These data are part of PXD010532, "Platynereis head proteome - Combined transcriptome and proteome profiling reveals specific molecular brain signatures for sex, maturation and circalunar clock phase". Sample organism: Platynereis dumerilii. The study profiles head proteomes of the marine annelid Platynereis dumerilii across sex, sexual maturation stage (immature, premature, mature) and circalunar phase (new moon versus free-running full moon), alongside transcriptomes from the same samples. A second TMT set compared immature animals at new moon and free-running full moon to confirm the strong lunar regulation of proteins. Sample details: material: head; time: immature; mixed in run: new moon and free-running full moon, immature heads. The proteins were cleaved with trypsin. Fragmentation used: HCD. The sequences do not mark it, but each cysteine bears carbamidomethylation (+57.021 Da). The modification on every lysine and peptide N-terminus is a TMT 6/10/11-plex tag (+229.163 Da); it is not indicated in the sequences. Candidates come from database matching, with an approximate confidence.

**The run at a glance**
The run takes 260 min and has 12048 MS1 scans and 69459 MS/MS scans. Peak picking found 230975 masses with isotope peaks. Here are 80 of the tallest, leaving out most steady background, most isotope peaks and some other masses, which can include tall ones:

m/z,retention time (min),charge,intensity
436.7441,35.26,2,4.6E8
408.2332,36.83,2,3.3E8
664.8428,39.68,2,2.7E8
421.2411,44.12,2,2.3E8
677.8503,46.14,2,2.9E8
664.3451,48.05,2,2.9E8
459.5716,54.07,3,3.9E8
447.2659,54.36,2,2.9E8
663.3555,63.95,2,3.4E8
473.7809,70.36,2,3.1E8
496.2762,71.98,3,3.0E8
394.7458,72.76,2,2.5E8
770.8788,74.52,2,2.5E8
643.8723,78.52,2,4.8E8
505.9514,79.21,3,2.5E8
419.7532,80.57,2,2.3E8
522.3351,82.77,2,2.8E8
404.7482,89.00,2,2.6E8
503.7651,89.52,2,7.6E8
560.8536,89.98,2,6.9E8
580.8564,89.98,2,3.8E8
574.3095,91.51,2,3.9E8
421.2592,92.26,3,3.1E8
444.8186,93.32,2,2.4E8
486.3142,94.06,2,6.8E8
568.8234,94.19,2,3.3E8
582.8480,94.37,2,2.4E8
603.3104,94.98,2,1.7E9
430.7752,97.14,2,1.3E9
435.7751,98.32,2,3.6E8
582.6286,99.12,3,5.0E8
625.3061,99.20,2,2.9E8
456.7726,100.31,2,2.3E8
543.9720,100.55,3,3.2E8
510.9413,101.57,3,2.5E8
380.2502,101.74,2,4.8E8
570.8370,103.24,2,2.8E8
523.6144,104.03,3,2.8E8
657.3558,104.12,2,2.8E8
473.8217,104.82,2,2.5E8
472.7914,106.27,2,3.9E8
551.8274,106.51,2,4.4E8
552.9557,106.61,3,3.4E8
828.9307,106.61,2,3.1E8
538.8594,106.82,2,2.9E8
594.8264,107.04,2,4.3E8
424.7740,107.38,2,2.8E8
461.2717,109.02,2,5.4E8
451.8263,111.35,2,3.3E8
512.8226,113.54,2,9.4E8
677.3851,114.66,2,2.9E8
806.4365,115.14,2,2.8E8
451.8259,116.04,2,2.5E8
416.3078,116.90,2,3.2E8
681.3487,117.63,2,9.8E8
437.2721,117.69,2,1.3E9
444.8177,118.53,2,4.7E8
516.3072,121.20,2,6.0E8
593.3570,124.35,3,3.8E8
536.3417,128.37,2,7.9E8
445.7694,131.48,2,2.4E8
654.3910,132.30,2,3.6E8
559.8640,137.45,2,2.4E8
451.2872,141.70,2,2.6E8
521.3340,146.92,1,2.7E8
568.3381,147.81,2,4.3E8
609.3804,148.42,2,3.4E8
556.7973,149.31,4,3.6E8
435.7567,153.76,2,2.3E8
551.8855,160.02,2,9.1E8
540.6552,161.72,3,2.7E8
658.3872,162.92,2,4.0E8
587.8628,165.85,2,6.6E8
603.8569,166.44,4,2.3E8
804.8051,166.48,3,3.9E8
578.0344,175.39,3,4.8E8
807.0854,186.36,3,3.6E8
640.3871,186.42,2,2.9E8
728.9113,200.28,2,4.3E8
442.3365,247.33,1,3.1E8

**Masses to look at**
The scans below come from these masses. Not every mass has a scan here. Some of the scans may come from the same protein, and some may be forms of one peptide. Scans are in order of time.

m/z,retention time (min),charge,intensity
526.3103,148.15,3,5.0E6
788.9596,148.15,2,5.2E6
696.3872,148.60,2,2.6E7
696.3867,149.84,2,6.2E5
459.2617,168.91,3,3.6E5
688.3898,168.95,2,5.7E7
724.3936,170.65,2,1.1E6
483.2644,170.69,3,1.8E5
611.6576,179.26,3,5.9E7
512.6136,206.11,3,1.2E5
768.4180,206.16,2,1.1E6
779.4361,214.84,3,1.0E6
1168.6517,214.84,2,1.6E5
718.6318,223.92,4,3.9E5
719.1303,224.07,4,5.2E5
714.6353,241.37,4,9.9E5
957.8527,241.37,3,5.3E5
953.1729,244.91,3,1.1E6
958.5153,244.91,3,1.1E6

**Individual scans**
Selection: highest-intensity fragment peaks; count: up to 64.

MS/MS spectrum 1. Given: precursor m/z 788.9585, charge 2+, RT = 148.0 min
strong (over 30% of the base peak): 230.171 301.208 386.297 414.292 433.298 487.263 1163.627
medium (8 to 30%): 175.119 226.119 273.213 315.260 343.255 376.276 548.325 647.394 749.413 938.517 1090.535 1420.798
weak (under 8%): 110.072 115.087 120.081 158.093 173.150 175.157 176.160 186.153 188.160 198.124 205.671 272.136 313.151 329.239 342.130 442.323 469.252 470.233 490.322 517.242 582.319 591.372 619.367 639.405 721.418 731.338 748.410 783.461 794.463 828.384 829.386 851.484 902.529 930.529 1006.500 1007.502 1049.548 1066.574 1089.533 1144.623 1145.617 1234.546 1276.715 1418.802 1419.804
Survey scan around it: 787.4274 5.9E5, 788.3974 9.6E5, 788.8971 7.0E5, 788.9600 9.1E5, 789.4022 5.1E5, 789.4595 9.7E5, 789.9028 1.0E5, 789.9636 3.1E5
Assignment: AIPQSGFVDGK (0.99)
Peaks accounted for: 120.081 F immonium | 198.124 internal PQ-CO | 226.119 internal PQ | 230.171 intact tag | 273.213 a1 | 301.208 b1 | 313.151 internal PQS | 376.276 y1 | 386.297 a2 | 414.292 b2 | 433.298 y2 | 517.242 internal PQSGF | 548.325 y3 | 582.319 y9++ | 639.405 b4 | 647.394 y4 | 783.461 b6 | 794.463 y5 | 851.484 y6 | 902.529 a7 | 930.529 b7 | 938.517 y7 | 1049.548 y8-NH3 | 1066.574 y8 | 1144.623 b9 | 1145.617 y9-H2O | 1163.627 y9 | 1276.715 y10

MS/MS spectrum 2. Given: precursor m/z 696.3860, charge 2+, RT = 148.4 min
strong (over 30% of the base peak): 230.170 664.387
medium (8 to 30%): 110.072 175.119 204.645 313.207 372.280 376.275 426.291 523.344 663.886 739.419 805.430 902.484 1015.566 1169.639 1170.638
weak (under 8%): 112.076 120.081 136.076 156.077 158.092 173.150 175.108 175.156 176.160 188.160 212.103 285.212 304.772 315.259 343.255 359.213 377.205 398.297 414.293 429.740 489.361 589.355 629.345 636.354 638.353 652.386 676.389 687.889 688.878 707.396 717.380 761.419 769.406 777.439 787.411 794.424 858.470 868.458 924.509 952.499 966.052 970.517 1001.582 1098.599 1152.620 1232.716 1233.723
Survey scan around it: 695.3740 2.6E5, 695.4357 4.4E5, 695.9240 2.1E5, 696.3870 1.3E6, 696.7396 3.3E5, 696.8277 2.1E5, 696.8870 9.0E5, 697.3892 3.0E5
Assignment: M[Oxidation]IYSEFK (0.99)
Peaks accounted for: 120.081 F immonium | 136.076 Y immonium | 230.170 intact tag | 376.275 y1 | 377.205 b1 | 426.291 b2-CH4SO | 523.344 y2 | 589.355 b3-CH4SO | 652.386 y3 | 664.387 precursor-CH4SO++ | 676.389 b4-CH4SO | 739.419 y4 | 805.430 b5-CH4SO | 902.484 y5 | 952.499 b6-CH4SO | 1015.566 y6

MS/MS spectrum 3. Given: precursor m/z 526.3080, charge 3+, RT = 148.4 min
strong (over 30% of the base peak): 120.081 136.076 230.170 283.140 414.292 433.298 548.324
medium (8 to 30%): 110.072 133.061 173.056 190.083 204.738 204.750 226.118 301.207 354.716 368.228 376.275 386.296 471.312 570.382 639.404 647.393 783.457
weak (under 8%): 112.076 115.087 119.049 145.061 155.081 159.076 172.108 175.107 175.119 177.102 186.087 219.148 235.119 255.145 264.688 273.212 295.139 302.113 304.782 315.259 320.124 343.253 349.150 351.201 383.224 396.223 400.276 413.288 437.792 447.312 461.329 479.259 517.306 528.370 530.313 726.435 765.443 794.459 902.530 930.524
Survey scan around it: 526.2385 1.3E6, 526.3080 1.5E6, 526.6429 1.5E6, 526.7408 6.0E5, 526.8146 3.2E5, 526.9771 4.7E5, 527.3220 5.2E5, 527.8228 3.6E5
The same neutral mass as scan 1, at another charge and at about the same time. Shared peaks include that scan's b4, b6, b7, y1, y2, y3, y4 and y5.
Assignment: AIPQSGFVDGK (0.99)
Peaks accounted for: 120.081 F immonium | 145.061 internal SG | 173.056 internal DG | 226.118 internal PQ | 230.170 intact tag | 273.212 a1 | 301.207 b1 | 376.275 y1 | 386.296 a2 | 414.292 b2 | 433.298 y2 | 530.313 y3-H2O | 548.324 y3 | 639.404 b4 | 647.393 y4 | 726.435 b5 | 765.443 b6-H2O | 783.457 b6 | 794.459 y5 | 902.530 a7 | 930.524 b7

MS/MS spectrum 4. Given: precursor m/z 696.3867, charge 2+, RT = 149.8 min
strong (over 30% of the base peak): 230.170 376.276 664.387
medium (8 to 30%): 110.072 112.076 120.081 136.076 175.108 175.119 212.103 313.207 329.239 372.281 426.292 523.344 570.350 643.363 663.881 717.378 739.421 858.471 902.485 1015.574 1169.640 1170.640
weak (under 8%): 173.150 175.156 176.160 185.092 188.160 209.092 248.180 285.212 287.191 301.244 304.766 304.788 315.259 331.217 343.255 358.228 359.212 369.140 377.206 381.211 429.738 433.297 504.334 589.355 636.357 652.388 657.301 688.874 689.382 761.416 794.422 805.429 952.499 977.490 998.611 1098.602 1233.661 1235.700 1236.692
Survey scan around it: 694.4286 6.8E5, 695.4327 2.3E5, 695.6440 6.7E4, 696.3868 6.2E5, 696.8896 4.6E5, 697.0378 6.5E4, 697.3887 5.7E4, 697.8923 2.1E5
Same precursor as scan 2. The peaks in common include scan 2's b1, y1, y2, y3, y4, y5 and y6.
Assignment: M[Oxidation]IYSEFK (0.99)
Peaks accounted for: 120.081 F immonium | 136.076 Y immonium | 230.170 intact tag | 376.276 y1 | 377.206 b1 | 426.292 b2-CH4SO | 523.344 y2 | 589.355 b3-CH4SO | 652.388 y3 | 664.387 precursor-CH4SO++ | 739.421 y4 | 805.429 b5-CH4SO | 902.485 y5 | 952.499 b6-CH4SO | 1015.574 y6

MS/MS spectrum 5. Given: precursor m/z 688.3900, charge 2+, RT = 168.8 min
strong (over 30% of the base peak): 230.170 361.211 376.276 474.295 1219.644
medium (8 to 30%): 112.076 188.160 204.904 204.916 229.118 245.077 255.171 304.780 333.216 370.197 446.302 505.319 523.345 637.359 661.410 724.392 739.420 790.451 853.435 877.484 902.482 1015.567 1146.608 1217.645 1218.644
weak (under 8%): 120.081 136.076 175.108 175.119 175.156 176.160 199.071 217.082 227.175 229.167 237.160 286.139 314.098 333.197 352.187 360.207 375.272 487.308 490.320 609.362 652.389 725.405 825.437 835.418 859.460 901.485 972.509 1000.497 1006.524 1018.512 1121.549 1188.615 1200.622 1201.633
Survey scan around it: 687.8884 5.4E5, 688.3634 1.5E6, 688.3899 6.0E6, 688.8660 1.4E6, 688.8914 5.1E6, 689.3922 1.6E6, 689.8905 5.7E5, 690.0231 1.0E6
Compared with scan 2, the neutral mass is about 15.99 Da lighter. Recurring here: scan 2's y1, y2, y3, y4, y5 and y6. Shifted by that mass: that scan's b1 to 361.211.
Assignment: MIYSEFK (0.99)
Peaks accounted for: 120.081 F immonium | 136.076 Y immonium | 199.071 internal SE-H2O | 217.082 internal SE | 230.170 intact tag | 333.216 a1 | 361.211 b1 | 376.276 y1 | 446.302 a2 | 474.295 b2 | 523.345 y2 | 609.362 a3 | 637.359 b3 | 652.389 y3 | 724.392 b4 | 739.420 y4 | 825.437 a5 | 835.418 b5-H2O | 853.435 b5 | 902.482 y5 | 972.509 a6 | 1000.497 b6 | 1015.567 y6

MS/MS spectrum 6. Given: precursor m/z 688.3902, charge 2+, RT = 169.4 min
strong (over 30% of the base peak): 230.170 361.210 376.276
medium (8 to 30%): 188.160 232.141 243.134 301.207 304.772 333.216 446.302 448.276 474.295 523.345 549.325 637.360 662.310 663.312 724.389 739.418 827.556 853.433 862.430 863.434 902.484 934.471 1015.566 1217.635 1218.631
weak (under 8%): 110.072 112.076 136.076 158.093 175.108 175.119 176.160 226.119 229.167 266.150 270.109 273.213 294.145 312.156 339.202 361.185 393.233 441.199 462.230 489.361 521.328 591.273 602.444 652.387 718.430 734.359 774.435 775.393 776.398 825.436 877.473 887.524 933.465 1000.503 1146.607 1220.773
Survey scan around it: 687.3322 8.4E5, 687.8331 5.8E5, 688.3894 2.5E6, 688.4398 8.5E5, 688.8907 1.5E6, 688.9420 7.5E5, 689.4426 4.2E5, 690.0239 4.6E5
Same precursor as scan 5. Recurring here: that scan's b5, b6, y1, y2, y3, y4, y5 and y6.
Assignment: MIYSEFK (0.99)
Peaks accounted for: 136.076 Y immonium | 230.170 intact tag | 333.216 a1 | 361.210 b1 | 376.276 y1 | 446.302 a2 | 474.295 b2 | 523.345 y2 | 637.360 b3 | 652.387 y3 | 724.389 b4 | 739.418 y4 | 825.436 a5 | 853.433 b5 | 902.484 y5 | 1000.503 b6 | 1015.566 y6

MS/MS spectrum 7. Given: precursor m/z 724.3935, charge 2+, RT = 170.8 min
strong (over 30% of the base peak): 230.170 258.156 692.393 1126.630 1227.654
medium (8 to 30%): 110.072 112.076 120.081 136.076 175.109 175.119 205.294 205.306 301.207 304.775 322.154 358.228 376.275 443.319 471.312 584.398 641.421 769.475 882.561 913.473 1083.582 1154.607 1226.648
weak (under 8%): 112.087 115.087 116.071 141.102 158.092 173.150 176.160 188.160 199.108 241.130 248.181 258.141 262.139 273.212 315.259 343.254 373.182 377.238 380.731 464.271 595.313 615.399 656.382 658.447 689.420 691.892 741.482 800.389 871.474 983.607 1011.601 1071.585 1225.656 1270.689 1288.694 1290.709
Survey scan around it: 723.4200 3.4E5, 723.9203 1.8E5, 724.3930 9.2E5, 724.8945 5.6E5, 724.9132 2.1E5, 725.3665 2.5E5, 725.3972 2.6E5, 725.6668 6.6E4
Assignment: AGILGQLEDM[Oxidation]R (0.99)
Peaks accounted for: 112.087 R-NH3 immonium | 158.092 y1-NH3 | 175.119 y1 | 230.170 intact tag | 258.156 y2-CH4SO | 273.212 a1 | 301.207 b1 | 322.154 y2 | 358.228 b2 | 373.182 y3-CH4SO | 443.319 a3 | 471.312 b3 | 584.398 b4 | 641.421 b5 | 692.393 precursor-CH4SO++ | 741.482 a6 | 769.475 b6 | 800.389 y7-CH4SO | 882.561 b7 | 913.473 y8-CH4SO | 983.607 a8 | 1011.601 b8 | 1083.582 y10-CH4SO | 1126.630 b9

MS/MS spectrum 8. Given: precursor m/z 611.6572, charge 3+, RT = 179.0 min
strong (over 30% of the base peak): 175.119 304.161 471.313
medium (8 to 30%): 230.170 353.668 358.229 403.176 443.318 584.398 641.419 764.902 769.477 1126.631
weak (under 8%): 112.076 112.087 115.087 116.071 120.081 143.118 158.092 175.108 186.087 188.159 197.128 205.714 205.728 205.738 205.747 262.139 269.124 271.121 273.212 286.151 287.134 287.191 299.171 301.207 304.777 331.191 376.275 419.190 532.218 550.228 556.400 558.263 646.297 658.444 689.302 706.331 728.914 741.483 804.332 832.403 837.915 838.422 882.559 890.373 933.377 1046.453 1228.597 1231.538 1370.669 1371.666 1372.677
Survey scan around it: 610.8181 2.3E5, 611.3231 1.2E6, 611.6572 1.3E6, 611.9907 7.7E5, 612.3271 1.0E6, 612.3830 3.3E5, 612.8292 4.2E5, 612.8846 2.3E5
Assignment: AGILGQLEDMRDER at M+1 (0.99)
Peaks accounted for: 112.087 R-NH3 immonium | 158.092 y1-NH3 | 175.119 y1 | 186.087 internal GQ | 230.170 intact tag | 273.212 a1 | 286.151 y2-H2O | 287.134 y2-NH3 | 299.171 internal LGQ | 301.207 b1 | 304.161 y2 | 353.668 y5++ | 358.229 b2 | 403.176 internal DMR | 419.190 y3 | 443.318 a3 | 471.313 b3 | 532.218 internal EDMR | 556.400 a4 | 558.263 y4-NH3 | 584.398 b4 | 641.419 b5 | 689.302 y5-NH3 | 706.331 y5 | 741.483 a6 | 764.902 b12++ | 769.477 b6 | 804.332 y6-NH3 | 882.559 b7 | 933.377 y7-NH3 | 1046.453 y8-NH3 | 1126.631 b9 | 1231.538 y10-NH3

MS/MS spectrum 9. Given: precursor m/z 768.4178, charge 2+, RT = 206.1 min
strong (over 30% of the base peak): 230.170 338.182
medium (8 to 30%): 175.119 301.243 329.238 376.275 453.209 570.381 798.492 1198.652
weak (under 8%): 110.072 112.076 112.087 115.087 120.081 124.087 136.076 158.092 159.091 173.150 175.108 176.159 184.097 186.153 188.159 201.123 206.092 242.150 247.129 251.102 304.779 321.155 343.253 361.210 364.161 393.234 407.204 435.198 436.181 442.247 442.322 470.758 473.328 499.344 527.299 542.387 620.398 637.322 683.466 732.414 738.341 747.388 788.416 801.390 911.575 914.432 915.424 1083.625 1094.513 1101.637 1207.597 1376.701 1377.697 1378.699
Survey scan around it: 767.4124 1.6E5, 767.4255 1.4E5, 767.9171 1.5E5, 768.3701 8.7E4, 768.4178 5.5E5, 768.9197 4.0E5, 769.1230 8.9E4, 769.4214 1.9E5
Assignment: VLGALDLGDN[Deamidated]YR (0.99)
Peaks accounted for: 112.087 R-NH3 immonium | 136.076 Y immonium | 158.092 y1-NH3 | 175.119 y1 | 230.170 intact tag | 242.150 internal LGA | 301.243 a1 | 321.155 y2-NH3 | 329.238 b1 | 338.182 y2 | 435.198 y3-H2O | 436.181 y3-NH3 | 442.322 b2 | 453.209 y3 | 499.344 b3 | 542.387 a4 | 570.381 b4 | 683.466 b5 | 738.341 y6 | 798.492 b6 | 911.575 b7 | 1083.625 b9 | 1094.513 y10 | 1198.652 b10 | 1207.597 y11

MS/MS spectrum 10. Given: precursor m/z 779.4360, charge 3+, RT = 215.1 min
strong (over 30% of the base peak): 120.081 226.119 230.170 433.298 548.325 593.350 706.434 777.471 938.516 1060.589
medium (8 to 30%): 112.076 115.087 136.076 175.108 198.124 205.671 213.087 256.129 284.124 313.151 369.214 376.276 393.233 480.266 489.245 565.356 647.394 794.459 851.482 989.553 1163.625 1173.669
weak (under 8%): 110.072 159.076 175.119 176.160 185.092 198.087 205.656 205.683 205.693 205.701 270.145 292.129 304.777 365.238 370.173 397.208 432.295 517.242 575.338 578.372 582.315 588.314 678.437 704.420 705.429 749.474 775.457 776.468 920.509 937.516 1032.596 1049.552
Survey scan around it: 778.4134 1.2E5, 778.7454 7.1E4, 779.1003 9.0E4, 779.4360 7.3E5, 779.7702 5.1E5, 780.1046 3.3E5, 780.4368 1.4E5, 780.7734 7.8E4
Relative to scan 1, the neutral mass is about 759.38 Da heavier. Shared peaks include that scan's y2, y3, y4, y5, y6, y7, y9 and y9++. Shifted by that mass: scan 1's b1 to 1060.589 (b8 here), b2 to 1173.669 (b9 here).
Assignment: YSILAPN[Deamidated]AIPQSGFVDGK (0.98)
Peaks accounted for: 120.081 F immonium | 136.076 Y immonium | 185.092 internal PN[Deamidated]-CO | 198.124 internal PQ-CO | 213.087 internal PN[Deamidated] | 226.119 internal PQ | 230.170 intact tag | 284.124 internal APN[Deamidated] | 292.129 internal SGF | 313.151 internal PQS | 365.238 a1 | 370.173 internal PQSG | 376.276 y1 | 393.233 b1 | 397.208 internal LAPN[Deamidated] | 433.298 y2 | 480.266 b2 | 517.242 internal PQSGF | 548.325 y3 | 565.356 a3 | 575.338 b3-H2O | 582.315 y9++ | 593.350 b3 | 647.394 y4 | 678.437 a4 | 706.434 b4 | 749.474 a5 | 777.471 b5 | 794.459 y5 | 851.482 y6 | 920.509 y7-H2O | 938.516 y7 | 989.553 b7 | 1032.596 a8 | 1049.552 y8-NH3 | 1060.589 b8 | 1163.625 y9 | 1173.669 b9

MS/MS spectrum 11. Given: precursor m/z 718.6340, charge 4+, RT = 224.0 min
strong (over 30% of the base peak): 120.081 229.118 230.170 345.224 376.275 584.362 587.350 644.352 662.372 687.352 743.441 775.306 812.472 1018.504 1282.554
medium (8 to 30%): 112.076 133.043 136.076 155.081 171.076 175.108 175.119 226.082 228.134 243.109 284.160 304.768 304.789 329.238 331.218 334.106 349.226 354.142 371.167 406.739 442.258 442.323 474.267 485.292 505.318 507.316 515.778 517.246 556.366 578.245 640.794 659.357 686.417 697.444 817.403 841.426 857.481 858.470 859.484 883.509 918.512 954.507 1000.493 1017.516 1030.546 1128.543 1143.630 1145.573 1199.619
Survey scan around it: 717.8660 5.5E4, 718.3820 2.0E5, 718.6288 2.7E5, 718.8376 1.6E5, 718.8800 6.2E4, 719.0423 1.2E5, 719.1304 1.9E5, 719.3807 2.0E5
Assignment: TPGVIDAM[Oxidation]LVQNQLQCNGVLEGIR at M+1 (0.98)
Peaks accounted for: 133.043 C(cam) immonium | 175.119 y1 | 230.170 intact tag | 331.218 b1 | 334.106 internal DAM[Oxidation] | 345.224 y3 | 371.167 internal QNQ | 474.267 y4 | 485.292 b3 | 556.366 a4 | 584.362 b4 | 587.350 y5 | 686.417 y6 | 697.444 b5 | 743.441 y7 | 812.472 b6 | 857.481 y8 | 883.509 b7 | 1000.493 y9-NH3 | 1017.516 y9 | 1030.546 b8 | 1128.543 y10-NH3 | 1143.630 b9 | 1145.573 y10

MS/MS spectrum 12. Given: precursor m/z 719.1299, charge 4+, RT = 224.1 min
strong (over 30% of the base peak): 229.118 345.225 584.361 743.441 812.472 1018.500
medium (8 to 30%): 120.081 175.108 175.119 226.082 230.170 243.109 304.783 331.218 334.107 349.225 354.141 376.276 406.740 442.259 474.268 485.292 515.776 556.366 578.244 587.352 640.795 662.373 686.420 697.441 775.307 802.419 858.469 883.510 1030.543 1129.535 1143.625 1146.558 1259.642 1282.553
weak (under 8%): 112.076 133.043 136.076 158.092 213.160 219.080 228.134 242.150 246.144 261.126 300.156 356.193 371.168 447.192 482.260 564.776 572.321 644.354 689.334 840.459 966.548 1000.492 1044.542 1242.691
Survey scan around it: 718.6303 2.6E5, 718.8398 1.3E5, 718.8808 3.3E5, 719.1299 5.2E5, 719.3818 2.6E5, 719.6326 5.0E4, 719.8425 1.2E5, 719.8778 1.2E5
Assignment: TPGVIDAM[Oxidation]LVQNQLQCN[Deamidated]GVLEGIR at M+2 (0.90)
Peaks accounted for: 133.043 C(cam) immonium | 158.092 y1-NH3 | 175.119 y1 | 213.160 internal VI | 219.080 internal AM[Oxidation] | 228.134 internal VQ | 229.118 internal ID | 230.170 intact tag | 242.150 internal QL | 243.109 internal QN | 261.126 internal M[Oxidation]L | 300.156 internal IDA | 331.218 b1 | 334.107 internal DAM[Oxidation] | 345.225 y3 | 356.193 internal NQL | 371.168 internal QNQ | 447.192 internal IDAM[Oxidation] | 474.268 y4 | 482.260 internal PGVID | 485.292 b3 | 556.366 a4 | 564.776 y10-H2O++ | 584.361 b4 | 587.352 y5 | 686.420 y6 | 697.441 b5 | 743.441 y7 | 812.472 b6 | 840.459 y8-H2O | 858.469 y8 | 883.510 b7 | 966.548 b8-CH4SO | 1000.492 y9-H2O | 1018.500 y9 | 1030.543 b8 | 1129.535 y10-NH3 | 1143.625 b9 | 1146.558 y10 | 1242.691 b10 | 1259.642 y11

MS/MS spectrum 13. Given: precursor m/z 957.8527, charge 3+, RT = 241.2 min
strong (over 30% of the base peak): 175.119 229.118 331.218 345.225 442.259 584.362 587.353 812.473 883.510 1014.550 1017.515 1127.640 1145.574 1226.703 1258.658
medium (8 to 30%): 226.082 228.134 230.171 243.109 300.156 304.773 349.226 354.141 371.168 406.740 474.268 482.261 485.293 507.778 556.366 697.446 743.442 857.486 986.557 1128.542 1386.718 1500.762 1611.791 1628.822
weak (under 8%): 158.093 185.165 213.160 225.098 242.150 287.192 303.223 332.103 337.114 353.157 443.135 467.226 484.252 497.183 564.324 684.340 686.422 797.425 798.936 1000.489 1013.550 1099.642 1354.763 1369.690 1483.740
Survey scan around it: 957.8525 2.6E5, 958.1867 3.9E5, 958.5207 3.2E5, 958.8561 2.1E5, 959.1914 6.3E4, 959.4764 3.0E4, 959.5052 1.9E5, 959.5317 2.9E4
Assignment: TPGVIDAM[Oxidation]LVQNQLQCNGVLEGIR at M+1 (0.90)
Peaks accounted for: 158.093 y1-NH3 | 175.119 y1 | 185.165 internal VI-CO | 213.160 internal VI | 228.134 internal VQ | 229.118 internal ID | 230.171 intact tag | 242.150 internal QL | 243.109 internal QN | 300.156 internal IDA | 303.223 a1 | 331.218 b1 | 332.103 internal CNG | 345.225 y3 | 371.168 internal QNQ | 474.268 y4 | 482.261 internal PGVID | 484.252 internal QNQL | 485.293 b3 | 556.366 a4 | 584.362 b4 | 587.353 y5 | 686.422 y6 | 697.446 b5 | 743.442 y7 | 812.473 b6 | 857.486 y8 | 883.510 b7 | 1000.489 y9-NH3 | 1017.515 y9 | 1128.542 y10-NH3 | 1145.574 y10 | 1258.658 y11 | 1369.690 y12-NH3 | 1386.718 y12 | 1483.740 y13-NH3 | 1500.762 y13 | 1611.791 y14-NH3 | 1628.822 y14

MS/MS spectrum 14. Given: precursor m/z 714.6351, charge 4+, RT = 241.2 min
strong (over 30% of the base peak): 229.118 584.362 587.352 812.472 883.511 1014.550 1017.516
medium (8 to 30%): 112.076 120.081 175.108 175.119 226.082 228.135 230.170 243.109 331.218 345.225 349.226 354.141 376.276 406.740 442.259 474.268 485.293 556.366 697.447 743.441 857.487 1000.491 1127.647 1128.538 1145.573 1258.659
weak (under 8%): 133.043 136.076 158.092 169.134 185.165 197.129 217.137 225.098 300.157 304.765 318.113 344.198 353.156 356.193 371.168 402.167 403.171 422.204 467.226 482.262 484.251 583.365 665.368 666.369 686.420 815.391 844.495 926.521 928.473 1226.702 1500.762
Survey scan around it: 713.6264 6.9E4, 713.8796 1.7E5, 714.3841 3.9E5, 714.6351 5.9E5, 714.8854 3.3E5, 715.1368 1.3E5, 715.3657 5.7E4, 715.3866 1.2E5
Assignment: TPGVIDAMLVQNQLQCNGVLEGIR at M+1 (0.99)
Peaks accounted for: 133.043 C(cam) immonium | 158.092 y1-NH3 | 175.119 y1 | 228.135 internal VQ | 229.118 internal ID | 230.170 intact tag | 243.109 internal QN | 300.157 internal IDA | 318.113 internal DAM | 331.218 b1 | 344.198 internal MLV | 345.225 y3 | 356.193 internal NQL | 371.168 internal QNQ | 474.268 y4 | 482.262 internal PGVID | 484.251 internal QNQL | 485.293 b3 | 556.366 a4 | 584.362 b4 | 587.352 y5 | 686.420 y6 | 697.447 b5 | 743.441 y7 | 812.472 b6 | 857.487 y8 | 883.511 b7 | 1000.491 y9-NH3 | 1014.550 b8 | 1017.516 y9 | 1128.538 y10-NH3 | 1145.573 y10 | 1226.702 b10 | 1258.659 y11 | 1500.762 y13

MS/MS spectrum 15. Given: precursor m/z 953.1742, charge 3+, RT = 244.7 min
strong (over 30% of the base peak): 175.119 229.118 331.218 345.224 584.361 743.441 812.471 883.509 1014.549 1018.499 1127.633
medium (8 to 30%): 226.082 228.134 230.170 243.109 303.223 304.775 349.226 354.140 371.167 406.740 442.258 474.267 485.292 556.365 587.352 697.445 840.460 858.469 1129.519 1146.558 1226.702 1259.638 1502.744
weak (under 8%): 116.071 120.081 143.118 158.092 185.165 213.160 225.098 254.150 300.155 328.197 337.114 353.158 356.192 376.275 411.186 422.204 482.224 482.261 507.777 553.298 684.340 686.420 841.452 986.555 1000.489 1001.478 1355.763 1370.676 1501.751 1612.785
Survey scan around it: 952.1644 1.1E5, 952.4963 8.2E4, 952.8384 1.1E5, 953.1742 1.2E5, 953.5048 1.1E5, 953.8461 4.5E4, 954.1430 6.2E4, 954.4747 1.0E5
Assignment: TPGVIDAMLVQNQLQCN[Deamidated]GVLEGIR at M+2 (0.90)
Peaks accounted for: 158.092 y1-NH3 | 175.119 y1 | 185.165 internal VI-CO | 213.160 internal VI | 228.134 internal VQ | 229.118 internal ID | 230.170 intact tag | 243.109 internal QN | 254.150 internal PGV | 300.155 internal IDA | 303.223 a1 | 328.197 y3-NH3 | 331.218 b1 | 345.224 y3 | 356.192 internal NQL | 371.167 internal QNQ | 474.267 y4 | 482.261 internal PGVID | 485.292 b3 | 553.298 internal PGVIDA | 556.365 a4 | 584.361 b4 | 587.352 y5 | 686.420 y6 | 697.445 b5 | 743.441 y7 | 812.471 b6 | 840.460 y8-H2O | 858.469 y8 | 883.509 b7 | 986.555 a8 | 1000.489 y9-H2O | 1001.478 y9-NH3 | 1014.549 b8 | 1018.499 y9 | 1127.633 b9 | 1146.558 y10 | 1226.702 b10 | 1259.638 y11 | 1370.676 y12-NH3 | 1501.751 y13 | 1502.744 y13 iso1 | 1612.785 y14-NH3

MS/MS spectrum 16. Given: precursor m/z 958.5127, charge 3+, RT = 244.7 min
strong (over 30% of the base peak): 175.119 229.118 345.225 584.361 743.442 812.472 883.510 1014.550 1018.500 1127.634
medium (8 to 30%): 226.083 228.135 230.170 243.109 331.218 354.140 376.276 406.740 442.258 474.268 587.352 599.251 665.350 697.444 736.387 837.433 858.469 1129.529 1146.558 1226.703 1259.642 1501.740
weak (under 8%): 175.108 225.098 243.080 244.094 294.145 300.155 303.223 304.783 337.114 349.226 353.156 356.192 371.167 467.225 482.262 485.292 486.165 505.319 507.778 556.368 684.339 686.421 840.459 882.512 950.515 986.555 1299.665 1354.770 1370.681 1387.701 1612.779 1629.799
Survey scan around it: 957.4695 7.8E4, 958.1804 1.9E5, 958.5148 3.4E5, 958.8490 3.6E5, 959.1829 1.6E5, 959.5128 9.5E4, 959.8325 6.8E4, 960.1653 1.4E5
Assignment: TPGVIDAM[Oxidation]LVQNQLQCN[Deamidated]GVLEGIR at M+2 (0.90)
Peaks accounted for: 175.119 y1 | 228.135 internal VQ | 229.118 internal ID | 230.170 intact tag | 243.109 internal QN | 300.155 internal IDA | 303.223 a1 | 331.218 b1 | 345.225 y3 | 356.192 internal NQL | 371.167 internal QNQ | 474.268 y4 | 482.262 internal PGVID | 485.292 b3 | 556.368 a4 | 584.361 b4 | 587.352 y5 | 686.421 y6 | 697.444 b5 | 743.442 y7 | 812.472 b6 | 840.459 y8-H2O | 858.469 y8 | 883.510 b7 | 1018.500 y9 | 1129.529 y10-NH3 | 1146.558 y10 | 1259.642 y11 | 1370.681 y12-NH3 | 1387.701 y12 | 1501.740 y13 | 1612.779 y14-NH3 | 1629.799 y14

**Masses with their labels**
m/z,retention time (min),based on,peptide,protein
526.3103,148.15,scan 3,AIPQSGFVDGK,Myosin (A0A023PPQ5)
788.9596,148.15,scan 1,AIPQSGFVDGK,Myosin (A0A023PPQ5)
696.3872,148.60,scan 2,M[Oxidation]IYSEFK,Myosin (A0A023PPQ5)
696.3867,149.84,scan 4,M[Oxidation]IYSEFK,Myosin (A0A023PPQ5)
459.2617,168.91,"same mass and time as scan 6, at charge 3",MIYSEFK,Myosin (A0A023PPQ5)
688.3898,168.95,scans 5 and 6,MIYSEFK,Myosin (A0A023PPQ5)
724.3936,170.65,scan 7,AGILGQLEDM[Oxidation]R,Myosin (A0A023PPQ5)
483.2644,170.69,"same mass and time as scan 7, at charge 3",AGILGQLEDM[Oxidation]R,Myosin (A0A023PPQ5)
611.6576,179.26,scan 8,AGILGQLEDMRDER at M+1,Myosin (A0A023PPQ5)
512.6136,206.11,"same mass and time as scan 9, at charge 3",VLGALDLGDN[Deamidated]YR,Myosin (A0A023PPQ5)
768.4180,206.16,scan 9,VLGALDLGDN[Deamidated]YR,Myosin (A0A023PPQ5)
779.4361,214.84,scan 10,YSILAPN[Deamidated]AIPQSGFVDGK,Myosin (A0A023PPQ5)
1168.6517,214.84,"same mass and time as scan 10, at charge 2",YSILAPN[Deamidated]AIPQSGFVDGK,Myosin (A0A023PPQ5)
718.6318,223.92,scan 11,TPGVIDAM[Oxidation]LVQNQLQCNGVLEGIR at M+1,Myosin (A0A023PPQ5)
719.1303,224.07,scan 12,TPGVIDAM[Oxidation]LVQNQLQCN[Deamidated]GVLEGIR at M+2,Myosin (A0A023PPQ5)
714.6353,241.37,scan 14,TPGVIDAMLVQNQLQCNGVLEGIR at M+1,Myosin (A0A023PPQ5)
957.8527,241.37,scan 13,TPGVIDAM[Oxidation]LVQNQLQCNGVLEGIR at M+1,Myosin (A0A023PPQ5)
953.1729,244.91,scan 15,TPGVIDAMLVQNQLQCN[Deamidated]GVLEGIR at M+2,Myosin (A0A023PPQ5)
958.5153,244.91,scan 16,TPGVIDAM[Oxidation]LVQNQLQCN[Deamidated]GVLEGIR at M+2,Myosin (A0A023PPQ5)

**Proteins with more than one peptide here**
- Scans 1, 2, 3, 4, 5, 6, 7, 8, 9, 10, 11, 12, 13, 14, 15 and 16: 7 peptides of Myosin (A0A023PPQ5, Platynereis dumerilii). These scans cover residues 680-703, 713-719, 722-739, 745-756 and 766-779 of its 1952 residues.